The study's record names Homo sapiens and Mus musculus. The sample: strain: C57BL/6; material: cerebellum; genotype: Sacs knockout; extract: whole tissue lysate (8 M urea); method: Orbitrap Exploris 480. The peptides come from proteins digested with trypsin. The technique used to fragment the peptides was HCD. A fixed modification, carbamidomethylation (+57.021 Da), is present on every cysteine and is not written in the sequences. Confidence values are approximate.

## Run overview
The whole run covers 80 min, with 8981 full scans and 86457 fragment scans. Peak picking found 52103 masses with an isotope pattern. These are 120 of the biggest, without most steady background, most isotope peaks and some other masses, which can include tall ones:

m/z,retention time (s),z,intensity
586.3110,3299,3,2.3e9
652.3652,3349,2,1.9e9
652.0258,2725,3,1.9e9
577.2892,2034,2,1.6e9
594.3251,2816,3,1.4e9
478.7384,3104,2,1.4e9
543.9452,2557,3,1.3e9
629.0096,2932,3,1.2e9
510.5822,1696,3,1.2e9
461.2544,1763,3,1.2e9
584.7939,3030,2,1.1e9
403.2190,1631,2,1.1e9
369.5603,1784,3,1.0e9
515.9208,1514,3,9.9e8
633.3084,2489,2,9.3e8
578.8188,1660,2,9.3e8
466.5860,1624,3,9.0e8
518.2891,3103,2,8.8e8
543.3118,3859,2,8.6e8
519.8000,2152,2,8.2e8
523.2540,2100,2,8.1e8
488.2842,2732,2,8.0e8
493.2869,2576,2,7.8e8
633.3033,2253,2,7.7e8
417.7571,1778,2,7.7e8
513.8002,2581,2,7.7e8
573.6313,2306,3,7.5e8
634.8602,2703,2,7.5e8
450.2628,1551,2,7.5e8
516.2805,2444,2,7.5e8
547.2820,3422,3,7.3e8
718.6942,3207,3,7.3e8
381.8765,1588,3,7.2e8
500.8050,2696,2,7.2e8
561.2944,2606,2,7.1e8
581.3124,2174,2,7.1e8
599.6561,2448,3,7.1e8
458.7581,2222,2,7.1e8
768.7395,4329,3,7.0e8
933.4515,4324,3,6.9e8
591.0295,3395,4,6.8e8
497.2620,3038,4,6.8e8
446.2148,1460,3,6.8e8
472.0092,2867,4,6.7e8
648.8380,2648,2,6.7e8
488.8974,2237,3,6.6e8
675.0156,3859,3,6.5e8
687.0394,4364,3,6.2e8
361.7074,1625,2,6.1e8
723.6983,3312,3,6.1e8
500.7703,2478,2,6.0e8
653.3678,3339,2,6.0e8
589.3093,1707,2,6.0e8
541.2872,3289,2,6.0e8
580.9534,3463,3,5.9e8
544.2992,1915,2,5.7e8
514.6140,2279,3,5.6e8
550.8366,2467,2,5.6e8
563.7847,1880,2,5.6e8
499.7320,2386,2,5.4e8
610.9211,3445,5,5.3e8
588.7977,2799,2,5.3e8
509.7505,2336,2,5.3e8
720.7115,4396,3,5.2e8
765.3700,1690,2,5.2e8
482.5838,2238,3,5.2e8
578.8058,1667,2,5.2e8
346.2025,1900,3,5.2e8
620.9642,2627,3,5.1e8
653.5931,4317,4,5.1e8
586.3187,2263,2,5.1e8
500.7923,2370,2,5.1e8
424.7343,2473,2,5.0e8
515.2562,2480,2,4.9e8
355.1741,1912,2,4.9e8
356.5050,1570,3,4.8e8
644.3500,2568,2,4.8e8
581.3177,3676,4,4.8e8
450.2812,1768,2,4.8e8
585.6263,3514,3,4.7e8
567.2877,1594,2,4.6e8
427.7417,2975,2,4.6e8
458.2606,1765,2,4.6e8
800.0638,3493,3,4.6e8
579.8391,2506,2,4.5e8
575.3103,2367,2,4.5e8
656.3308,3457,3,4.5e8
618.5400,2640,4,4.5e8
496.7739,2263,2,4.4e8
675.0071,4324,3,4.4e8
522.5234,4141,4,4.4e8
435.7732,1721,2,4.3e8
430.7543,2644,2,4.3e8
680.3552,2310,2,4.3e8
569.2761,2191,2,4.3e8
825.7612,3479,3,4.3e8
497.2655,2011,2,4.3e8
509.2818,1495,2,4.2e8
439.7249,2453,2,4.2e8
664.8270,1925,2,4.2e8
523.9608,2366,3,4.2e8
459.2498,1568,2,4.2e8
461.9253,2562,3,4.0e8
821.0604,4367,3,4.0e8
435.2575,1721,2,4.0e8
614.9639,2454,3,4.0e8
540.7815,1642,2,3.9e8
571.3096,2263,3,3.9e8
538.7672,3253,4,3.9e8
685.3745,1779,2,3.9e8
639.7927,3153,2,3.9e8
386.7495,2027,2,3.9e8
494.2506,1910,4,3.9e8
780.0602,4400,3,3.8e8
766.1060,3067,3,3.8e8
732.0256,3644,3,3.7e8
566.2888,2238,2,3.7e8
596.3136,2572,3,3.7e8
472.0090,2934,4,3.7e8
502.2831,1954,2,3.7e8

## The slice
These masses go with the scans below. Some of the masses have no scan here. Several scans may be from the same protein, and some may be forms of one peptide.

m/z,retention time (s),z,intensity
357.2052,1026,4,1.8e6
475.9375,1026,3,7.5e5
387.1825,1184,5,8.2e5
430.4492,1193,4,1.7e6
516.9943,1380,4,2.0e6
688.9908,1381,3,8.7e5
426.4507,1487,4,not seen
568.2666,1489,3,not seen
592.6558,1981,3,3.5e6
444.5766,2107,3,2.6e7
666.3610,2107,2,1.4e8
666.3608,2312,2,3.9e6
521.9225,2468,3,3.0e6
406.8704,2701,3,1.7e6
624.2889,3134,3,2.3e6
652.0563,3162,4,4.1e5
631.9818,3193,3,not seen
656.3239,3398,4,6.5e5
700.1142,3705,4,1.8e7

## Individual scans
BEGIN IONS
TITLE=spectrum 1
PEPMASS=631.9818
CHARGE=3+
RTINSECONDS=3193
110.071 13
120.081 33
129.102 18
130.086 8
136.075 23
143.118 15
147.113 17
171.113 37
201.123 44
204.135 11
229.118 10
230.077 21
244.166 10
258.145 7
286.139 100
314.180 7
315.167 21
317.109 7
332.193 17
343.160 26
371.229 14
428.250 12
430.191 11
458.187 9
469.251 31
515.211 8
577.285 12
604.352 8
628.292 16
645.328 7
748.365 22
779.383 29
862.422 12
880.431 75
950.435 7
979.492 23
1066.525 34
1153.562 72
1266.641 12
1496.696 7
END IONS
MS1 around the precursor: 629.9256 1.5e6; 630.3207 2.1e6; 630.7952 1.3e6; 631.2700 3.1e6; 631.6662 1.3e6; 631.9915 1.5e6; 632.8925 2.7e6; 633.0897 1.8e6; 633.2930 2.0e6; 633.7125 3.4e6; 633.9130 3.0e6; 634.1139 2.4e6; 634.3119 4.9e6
Identified fragments:
147.113: y1 +K
204.135: y2 +G
332.193: y3 +Q
469.251: y4 +H
779.383: y6 +FY
880.431: y7 +T
979.492: y8 +V
1066.525: y9 +S
1153.562: y10 +S
577.285: y10^2
1266.641: y11 +I
748.365: y14^2 +GGD
862.422: y16^2 +DL
171.113: b2 +LG
286.139: b3 +D
628.292: b7
129.102: y1-H2O
130.086: y1-NH3
314.180: y3-H2O
315.167: y3-NH3
143.118: a2
258.145: a3
201.123: internal IS
229.118: internal DL
230.077: internal GGD
343.160: internal GDLG
110.071: immonium H
120.081: immonium F
136.075: immonium Y
Putative peptide: LGDLGGDISSVTFYHQGK (prob. 0.99)
Source protein: Disintegrin and metalloproteinase domain-containing protein 11 (Adam11, Q9R1V4)

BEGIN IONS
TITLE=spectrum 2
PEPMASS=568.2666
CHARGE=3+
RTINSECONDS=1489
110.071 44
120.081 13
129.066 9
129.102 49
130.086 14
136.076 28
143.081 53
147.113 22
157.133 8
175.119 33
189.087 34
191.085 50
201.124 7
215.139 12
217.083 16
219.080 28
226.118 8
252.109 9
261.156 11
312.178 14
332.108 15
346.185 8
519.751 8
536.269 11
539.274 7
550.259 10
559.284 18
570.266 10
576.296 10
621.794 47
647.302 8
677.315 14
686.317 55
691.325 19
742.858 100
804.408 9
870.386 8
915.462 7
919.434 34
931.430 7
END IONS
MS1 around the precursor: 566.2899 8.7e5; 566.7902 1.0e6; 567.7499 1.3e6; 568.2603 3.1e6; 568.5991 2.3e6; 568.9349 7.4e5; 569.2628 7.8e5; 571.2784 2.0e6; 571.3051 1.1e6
Identified fragments:
175.119: y1 +R
312.178: y2 +H
570.266: y4 +EE
621.794: y10^2
686.317: y11^2 +E
742.858: y12^2 +L
219.080: b2 +SM
677.315: y11-H2O^2
191.085: a2
189.087: internal ES-CO
217.083: internal ES
110.071: immonium H
Putative peptide: SMLESSNRLDEEHR (prob. 0.90)
Source protein: a variant or close relative of Dystrobrevin alpha (Dtna, Q9D2N4)

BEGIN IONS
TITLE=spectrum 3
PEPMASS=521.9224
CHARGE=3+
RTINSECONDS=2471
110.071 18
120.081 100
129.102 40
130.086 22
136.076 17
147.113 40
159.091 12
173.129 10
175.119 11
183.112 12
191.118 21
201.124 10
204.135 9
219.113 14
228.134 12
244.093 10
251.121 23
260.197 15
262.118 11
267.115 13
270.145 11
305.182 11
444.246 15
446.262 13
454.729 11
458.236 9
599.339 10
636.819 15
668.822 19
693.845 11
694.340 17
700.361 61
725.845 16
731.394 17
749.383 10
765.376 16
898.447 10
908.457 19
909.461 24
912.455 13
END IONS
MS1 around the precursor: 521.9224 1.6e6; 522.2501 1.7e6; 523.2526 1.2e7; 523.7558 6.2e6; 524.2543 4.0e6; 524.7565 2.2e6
Identified fragments:
147.113: y1 +K
204.135: y2 +G
305.182: y3 +T
668.822: y11^2
725.845: y12^2 +N
228.134: b2 +LN
129.102: y1-H2O
130.086: y1-NH3
636.819: y11-CH4SO^2
693.845: y12-CH4SO^2
159.091: immonium W
Putative peptide: LNWM[Oxidation]NLRDAETGK (prob. 0.90)
Source protein: Retinal rod rhodopsin-sensitive cGMP 3',5'-cyclic phosphodiesterase subunit delta (Pde6d, O55057)

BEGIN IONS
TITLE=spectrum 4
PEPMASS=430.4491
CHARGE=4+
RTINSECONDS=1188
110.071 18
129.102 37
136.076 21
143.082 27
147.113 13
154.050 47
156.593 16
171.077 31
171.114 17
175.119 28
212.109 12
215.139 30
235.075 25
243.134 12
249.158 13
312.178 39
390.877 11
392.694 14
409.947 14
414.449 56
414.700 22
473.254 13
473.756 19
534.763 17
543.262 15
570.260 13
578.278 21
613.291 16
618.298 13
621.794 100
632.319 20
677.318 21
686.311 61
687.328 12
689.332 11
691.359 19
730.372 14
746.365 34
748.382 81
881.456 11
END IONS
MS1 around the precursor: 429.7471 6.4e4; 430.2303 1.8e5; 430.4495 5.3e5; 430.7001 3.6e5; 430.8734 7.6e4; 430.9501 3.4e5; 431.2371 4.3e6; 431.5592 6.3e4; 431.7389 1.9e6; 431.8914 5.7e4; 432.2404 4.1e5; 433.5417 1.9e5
Relative to scan 2, the neutral mass is about 15.99 Da heavier. Recurring here: scan 2's y1, y2, y4, y10^2 and y11^2. Moved by the same mass: that scan's b2 to 235.075.
Identified fragments:
175.119: y1 +R
312.178: y2 +H
156.593: y2^2
570.260: y4 +EE
534.763: y8^2
578.278: y9^2 +S
621.794: y10^2 +S
686.311: y11^2 +E
235.075: b2 +SM[Oxidation]
212.109: y3-H2O^2
677.318: y11-H2O^2
171.077: b2-CH4SO
414.449: parent-CH4SO^4
110.071: immonium H
414.700: parent-CH4SO^4 isotope
Putative peptide: SM[Oxidation]LESSNRLDEEHR (prob. 0.99)
Source protein: a variant or close relative of Dystrobrevin alpha (Dtna, Q9D2N4)

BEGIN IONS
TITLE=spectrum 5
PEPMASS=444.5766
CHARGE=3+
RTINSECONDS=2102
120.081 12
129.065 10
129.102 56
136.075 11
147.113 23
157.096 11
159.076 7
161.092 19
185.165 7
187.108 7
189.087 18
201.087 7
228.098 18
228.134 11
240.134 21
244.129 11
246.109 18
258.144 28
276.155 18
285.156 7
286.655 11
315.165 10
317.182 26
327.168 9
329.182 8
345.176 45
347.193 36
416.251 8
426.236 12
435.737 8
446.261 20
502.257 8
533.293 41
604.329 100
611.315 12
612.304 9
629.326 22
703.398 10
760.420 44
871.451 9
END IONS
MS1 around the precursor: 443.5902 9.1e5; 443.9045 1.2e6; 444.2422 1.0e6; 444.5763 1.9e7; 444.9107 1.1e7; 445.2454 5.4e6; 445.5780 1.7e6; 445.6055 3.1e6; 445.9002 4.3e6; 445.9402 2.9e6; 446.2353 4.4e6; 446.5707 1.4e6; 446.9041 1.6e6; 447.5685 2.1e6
Identified fragments:
147.113: y1 +K
276.155: y2 +E
347.193: y3 +A
446.261: y4 +V
533.293: y5 +S
604.329: y6 +A
703.398: y7 +V
760.420: y8 +G
189.087: b2 +TS
246.109: b3 +G
345.176: b4 +V
629.326: b7 +VQG
129.102: y1-H2O
258.144: y2-H2O
329.182: y3-H2O
871.451: y9-NH3
435.737: y9-H2O^2
228.098: b3-H2O
327.168: b4-H2O
426.236: b5-H2O
611.315: b7-H2O
612.304: b7-NH3
161.092: a2
317.182: a4
157.096: internal GV
159.076: internal AS
187.108: internal SV
201.087: internal AE
228.134: internal VQ
244.129: internal SGV
285.156: internal VQG
315.165: internal GVAS
Putative peptide: TSGVVQGVASVAEK (prob. 0.99)
Source protein: Beta-synuclein (Sncb, Q91ZZ3)

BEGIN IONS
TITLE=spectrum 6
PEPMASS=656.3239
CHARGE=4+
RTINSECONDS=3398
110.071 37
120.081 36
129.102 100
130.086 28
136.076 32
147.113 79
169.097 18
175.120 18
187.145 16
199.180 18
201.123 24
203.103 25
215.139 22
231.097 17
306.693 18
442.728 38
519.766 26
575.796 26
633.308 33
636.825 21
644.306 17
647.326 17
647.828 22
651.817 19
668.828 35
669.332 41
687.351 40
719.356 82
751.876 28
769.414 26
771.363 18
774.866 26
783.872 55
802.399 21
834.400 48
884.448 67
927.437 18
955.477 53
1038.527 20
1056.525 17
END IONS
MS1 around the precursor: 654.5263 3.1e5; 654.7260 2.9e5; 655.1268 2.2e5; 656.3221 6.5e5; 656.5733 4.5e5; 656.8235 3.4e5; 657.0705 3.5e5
Identified fragments:
147.113: y1 +K
575.796: y10^2
633.308: y11^2 +D
668.828: y12^2 +A
719.356: y13^2 +T
783.872: y14^2 +E
834.400: y15^2 +T
927.437: y17^2 +DA
769.414: b6
884.448: b7 +D
442.728: b7^2
955.477: b8 +A
1056.525: b9 +T
129.102: y1-H2O
130.086: y1-NH3
636.825: y12-CH4SO^2
687.351: y13-CH4SO^2
751.876: y14-CH4SO^2
774.866: y14-H2O^2
802.399: y15-CH4SO^2
1038.527: b9-H2O
519.766: b9-H2O^2
651.817: parent-H2O^4
201.123: internal SL
203.103: internal TE-CO
231.097: internal TE
669.332: y12^2 isotope
Putative peptide: LQRELEDATETADAM[Oxidation]NREVSSLK (prob. 0.90)
Source protein: Myosin-9 (Myh9, Q8VDD5)

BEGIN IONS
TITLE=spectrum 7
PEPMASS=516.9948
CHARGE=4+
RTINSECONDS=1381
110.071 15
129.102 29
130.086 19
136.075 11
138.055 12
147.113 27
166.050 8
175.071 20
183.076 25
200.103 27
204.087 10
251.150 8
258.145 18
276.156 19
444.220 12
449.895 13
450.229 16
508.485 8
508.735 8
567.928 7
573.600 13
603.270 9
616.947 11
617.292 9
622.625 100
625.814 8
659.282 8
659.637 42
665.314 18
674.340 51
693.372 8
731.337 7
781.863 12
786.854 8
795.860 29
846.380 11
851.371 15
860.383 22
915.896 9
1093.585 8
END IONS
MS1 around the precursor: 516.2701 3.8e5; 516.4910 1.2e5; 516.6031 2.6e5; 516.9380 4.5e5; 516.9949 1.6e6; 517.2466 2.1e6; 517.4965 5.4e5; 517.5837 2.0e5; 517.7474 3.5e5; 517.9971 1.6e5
Identified fragments:
147.113: y1 +K
276.156: y2 +E
603.270: y10^2
573.600: y14^3
622.625: y15^3 +F
665.314: y16^3 +Q
200.103: b2 +AQ
129.102: y1-H2O
130.086: y1-NH3
258.145: y2-H2O
786.854: y13-NH3^2
183.076: b2-NH3
Putative peptide: AQFERDLQGRDEQSEEK (prob. 0.90)
Source protein: Myosin-9 (Myh9, Q8VDD5)

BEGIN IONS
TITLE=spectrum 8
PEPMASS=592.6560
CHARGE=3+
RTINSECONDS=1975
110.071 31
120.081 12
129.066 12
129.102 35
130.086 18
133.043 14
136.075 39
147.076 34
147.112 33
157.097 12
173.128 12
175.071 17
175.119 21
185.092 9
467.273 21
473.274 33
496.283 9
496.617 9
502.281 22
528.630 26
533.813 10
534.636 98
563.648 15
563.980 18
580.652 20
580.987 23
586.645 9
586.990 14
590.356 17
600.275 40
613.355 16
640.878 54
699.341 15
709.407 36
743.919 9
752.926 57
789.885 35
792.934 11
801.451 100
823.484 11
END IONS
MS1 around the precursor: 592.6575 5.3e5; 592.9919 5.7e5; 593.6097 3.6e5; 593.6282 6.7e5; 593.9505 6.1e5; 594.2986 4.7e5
Identified fragments:
175.119: y1 +R
823.484: y7
533.813: y9^2 +SR
590.356: y10^2 +I
640.878: y11^2 +T
709.407: y12^2 +H
752.926: y13^2 +S
801.451: y14^2 +P
534.636: y14^3
563.648: y15^3 +S
175.071: b2 +SS
743.919: y13-H2O^2
792.934: y14-NH3^2
147.076: a2
157.097: internal SP-CO
185.092: internal SP
110.071: immonium H
563.980: y15^3 isotope
Putative peptide: SSPSHTISRPIPMPIR (prob. 0.99)
Source protein: Dystrobrevin alpha (Dtna, Q9D2N4)

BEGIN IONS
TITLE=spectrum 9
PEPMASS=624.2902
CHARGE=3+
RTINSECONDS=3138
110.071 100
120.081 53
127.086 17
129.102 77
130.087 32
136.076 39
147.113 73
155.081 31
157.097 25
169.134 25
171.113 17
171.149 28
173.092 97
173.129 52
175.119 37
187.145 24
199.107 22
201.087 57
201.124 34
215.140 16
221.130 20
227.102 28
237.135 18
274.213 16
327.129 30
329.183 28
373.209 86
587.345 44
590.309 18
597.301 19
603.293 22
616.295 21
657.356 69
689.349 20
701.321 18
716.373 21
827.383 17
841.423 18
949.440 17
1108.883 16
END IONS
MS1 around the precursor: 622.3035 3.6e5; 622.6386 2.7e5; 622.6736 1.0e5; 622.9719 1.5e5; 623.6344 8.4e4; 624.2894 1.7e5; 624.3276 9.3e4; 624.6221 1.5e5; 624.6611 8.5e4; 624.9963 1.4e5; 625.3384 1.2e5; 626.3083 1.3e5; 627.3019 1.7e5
Identified fragments: none
Putative peptide: no peptide assigned

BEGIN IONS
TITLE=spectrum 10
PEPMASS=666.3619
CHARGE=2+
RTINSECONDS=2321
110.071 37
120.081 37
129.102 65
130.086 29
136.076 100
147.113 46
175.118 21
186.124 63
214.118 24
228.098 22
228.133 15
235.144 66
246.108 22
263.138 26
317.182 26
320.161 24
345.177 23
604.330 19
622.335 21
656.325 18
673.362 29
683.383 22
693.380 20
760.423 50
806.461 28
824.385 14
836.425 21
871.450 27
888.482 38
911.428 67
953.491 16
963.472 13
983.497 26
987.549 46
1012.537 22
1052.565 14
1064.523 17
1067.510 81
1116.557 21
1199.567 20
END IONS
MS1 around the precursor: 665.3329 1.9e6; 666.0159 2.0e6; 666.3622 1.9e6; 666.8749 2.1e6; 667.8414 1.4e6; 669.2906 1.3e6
Same neutral mass as scan 5, at another charge, but 4 min later. Shared peaks include that scan's b3, b4, y1, y6 and y8.
Identified fragments:
147.113: y1 +K
604.330: y6
760.423: y8 +GV
888.482: y9 +Q
987.549: y10 +V
246.108: b3 +TSG
345.177: b4 +V
129.102: y1-H2O
130.086: y1-NH3
871.450: y9-NH3
228.098: b3-H2O
317.182: a4
228.133: internal GVA
Putative peptide: TSGVVQGVASVAEK (prob. 0.90)
Source protein: Beta-synuclein (Sncb, Q91ZZ3)
Likely co-fragmented peptide: RIPQSTLSEFYPRDSAK, 3+, precursor 665.68. Ions: y6 673.362, b6 683.383, y7 836.425, y8 983.497, b9 1012.537, y10 1199.567

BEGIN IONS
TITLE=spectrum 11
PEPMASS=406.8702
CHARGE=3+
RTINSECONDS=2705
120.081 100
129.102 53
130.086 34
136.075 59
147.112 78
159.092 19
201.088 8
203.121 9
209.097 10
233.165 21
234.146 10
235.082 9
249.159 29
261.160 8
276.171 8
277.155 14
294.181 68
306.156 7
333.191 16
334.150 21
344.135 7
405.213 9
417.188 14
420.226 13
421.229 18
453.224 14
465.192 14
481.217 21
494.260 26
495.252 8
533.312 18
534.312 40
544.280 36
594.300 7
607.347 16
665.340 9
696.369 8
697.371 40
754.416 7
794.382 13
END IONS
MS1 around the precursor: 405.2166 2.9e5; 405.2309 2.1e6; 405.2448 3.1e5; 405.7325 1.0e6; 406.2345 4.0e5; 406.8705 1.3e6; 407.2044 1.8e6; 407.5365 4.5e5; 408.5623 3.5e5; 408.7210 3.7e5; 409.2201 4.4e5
Identified fragments: none
Putative peptide: no reliable match

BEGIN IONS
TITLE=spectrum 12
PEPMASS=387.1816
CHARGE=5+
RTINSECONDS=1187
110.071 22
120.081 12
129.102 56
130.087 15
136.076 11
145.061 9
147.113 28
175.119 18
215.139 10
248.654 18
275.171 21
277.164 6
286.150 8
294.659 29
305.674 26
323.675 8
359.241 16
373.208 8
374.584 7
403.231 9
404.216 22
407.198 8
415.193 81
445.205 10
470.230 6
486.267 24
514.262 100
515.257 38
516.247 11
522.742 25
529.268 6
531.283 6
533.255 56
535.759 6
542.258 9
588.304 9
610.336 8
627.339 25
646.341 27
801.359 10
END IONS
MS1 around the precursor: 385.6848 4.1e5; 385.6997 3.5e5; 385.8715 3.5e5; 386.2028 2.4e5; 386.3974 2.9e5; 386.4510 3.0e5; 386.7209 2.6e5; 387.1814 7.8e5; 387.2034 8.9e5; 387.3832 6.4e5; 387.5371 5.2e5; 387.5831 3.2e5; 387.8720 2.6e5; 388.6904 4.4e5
Identified fragments:
175.119: y1 +R
359.241: y3 +AI
248.654: y4^2 +H
277.164: y5^2 +G
305.674: y6^2 +G
145.061: b2 +SG
407.198: b4 +VY
522.742: b10^2
110.071: immonium H
136.076: immonium Y
Putative peptide: SGVYKHEAGDMM[Oxidation]GGHAIR (prob. 0.55); else SGVYKHEAGDM[Oxidation]MGGHAIR (prob. 0.35)
Too few site-determining ions to place the modification firmly.
Source protein: Cathepsin B (Ctsb, P10605)

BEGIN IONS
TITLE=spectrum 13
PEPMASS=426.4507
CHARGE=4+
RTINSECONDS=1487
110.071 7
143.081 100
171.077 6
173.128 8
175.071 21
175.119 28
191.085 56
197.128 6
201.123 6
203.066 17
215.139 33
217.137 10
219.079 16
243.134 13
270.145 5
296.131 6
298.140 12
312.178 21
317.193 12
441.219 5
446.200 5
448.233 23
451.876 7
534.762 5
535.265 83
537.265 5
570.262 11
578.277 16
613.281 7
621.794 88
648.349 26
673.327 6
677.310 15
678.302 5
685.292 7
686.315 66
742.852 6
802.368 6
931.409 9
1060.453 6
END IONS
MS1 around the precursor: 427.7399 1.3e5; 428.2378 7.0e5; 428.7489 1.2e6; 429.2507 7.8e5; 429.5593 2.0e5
The same neutral mass as scan 2, at another charge and at about the same time. Shared peaks include that scan's b2, y1, y2, y4, y10^2, y11^2 and y12^2.
Identified fragments:
175.119: y1 +R
312.178: y2 +H
441.219: y3 +E
570.262: y4 +E
685.292: y5 +D
534.762: y8^2 +NRL
578.277: y9^2 +S
621.794: y10^2 +S
686.315: y11^2 +E
742.852: y12^2 +L
219.079: b2 +SM
613.281: y10-NH3^2
677.310: y11-H2O^2
191.085: a2
175.071: internal SS
215.139: internal LE-CO
243.134: internal LE
110.071: immonium H
Putative peptide: SMLESSNRLDEEHR (prob. 0.99)
Source protein: a variant or close relative of Dystrobrevin alpha (Dtna, Q9D2N4)

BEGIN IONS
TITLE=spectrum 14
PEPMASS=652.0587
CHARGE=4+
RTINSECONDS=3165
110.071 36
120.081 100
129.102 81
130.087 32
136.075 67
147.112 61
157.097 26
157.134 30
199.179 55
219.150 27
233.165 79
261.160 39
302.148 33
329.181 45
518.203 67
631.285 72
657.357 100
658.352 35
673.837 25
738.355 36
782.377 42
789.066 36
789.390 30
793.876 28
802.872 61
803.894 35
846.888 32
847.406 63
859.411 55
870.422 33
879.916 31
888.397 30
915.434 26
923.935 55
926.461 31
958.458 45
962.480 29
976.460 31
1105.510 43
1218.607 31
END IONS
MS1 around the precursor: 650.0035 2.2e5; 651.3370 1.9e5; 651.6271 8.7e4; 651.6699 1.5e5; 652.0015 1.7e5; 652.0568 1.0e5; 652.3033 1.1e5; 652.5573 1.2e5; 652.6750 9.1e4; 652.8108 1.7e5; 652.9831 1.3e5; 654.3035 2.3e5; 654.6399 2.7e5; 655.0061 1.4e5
Identified fragments:
147.112: y1 +K
976.460: y8
1105.510: y9 +E
1218.607: y10 +L
673.837: y11^2 +Q
738.355: y12^2 +E
802.872: y13^2 +E
859.411: y14^2 +L
923.935: y15^2 +E
518.203: b4
631.285: b5 +I
888.397: b7 +QE
129.102: y1-H2O
130.087: y1-NH3
958.458: y8-H2O
793.876: y13-H2O^2
915.434: y15-NH3^2
Putative peptide: M[Oxidation]QQNIQELEEQLEEEESARQK (prob. 0.99)
Source protein: Myosin-9 (Myh9, Q8VDD5)

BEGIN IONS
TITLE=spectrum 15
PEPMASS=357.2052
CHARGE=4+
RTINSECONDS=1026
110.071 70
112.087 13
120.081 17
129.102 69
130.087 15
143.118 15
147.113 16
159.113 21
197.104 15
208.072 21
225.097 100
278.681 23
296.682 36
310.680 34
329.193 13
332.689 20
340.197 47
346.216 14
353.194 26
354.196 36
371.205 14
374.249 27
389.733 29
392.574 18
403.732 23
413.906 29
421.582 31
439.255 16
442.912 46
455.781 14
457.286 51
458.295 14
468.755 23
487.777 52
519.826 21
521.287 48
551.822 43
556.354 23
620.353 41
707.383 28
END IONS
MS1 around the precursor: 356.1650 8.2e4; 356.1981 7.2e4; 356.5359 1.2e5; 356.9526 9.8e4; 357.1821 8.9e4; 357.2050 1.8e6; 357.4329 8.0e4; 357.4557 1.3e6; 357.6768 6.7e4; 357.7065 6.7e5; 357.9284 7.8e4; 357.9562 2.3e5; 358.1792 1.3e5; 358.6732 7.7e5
Identified fragments:
147.113: y1 +K
374.249: y3 +AR
521.287: y4 +M[Oxidation]
620.353: y5 +V
310.680: y5^2
439.255: y8^2 +SGL
487.777: y9^2 +P
551.822: y10^2 +K
413.906: y11^3 +H
442.912: y12^3 +S
403.732: b8^2
129.102: y1-H2O
130.087: y1-NH3
457.286: y4-CH4SO
556.354: y5-CH4SO
278.681: y5-CH4SO^2
455.781: y9-CH4SO^2
519.826: y10-CH4SO^2
159.113: a2
353.194: internal SHK
110.071: immonium H
112.087: immonium R-NH3
Putative peptide: VSHKPSGLVM[Oxidation]ARK (prob. 0.99)
Source protein: Dual specificity mitogen-activated protein kinase kinase 1 (Map2k1, P31938)

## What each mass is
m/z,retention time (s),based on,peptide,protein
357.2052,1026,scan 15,VSHKPSGLVM[Oxidation]ARK,Map2k1
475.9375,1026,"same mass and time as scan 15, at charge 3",VSHKPSGLVM[Oxidation]ARK,Map2k1
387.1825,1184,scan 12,SGVYKHEAGDMM[Oxidation]GGHAIR (site uncertain),Ctsb
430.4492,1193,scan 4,SM[Oxidation]LESSNRLDEEHR,a variant or close relative of Dtna
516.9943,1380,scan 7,AQFERDLQGRDEQSEEK,Myh9
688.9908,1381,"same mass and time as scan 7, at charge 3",AQFERDLQGRDEQSEEK,Myh9
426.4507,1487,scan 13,SMLESSNRLDEEHR,a variant or close relative of Dtna
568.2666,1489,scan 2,SMLESSNRLDEEHR,a variant or close relative of Dtna
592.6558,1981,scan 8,SSPSHTISRPIPMPIR,Dtna
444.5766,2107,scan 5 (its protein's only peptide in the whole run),TSGVVQGVASVAEK,Sncb (rests on one peptide)
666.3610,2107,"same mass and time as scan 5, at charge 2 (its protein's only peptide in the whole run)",TSGVVQGVASVAEK,Sncb (rests on one peptide)
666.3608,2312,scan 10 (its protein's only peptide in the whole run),TSGVVQGVASVAEK,Sncb (rests on one peptide)
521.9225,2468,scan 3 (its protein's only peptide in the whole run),LNWM[Oxidation]NLRDAETGK,Pde6d (rests on one peptide)
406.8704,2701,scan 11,unlabelled,-
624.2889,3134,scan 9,unlabelled,-
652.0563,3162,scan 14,M[Oxidation]QQNIQELEEQLEEEESARQK,Myh9
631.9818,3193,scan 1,LGDLGGDISSVTFYHQGK,Adam11
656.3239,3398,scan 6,LQRELEDATETADAM[Oxidation]NREVSSLK,Myh9
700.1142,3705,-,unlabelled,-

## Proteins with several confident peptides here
- Scans 2, 4, 8 and 13: 2 peptides of Dystrobrevin alpha (Dtna, Q9D2N4) or of its close relatives.
- Scans 6, 7 and 14: 3 peptides of Myosin-9 (Myh9, Q8VDD5). These scans cover residues 941-961, 1567-1583 and 1896-1918 of its 1960 residues.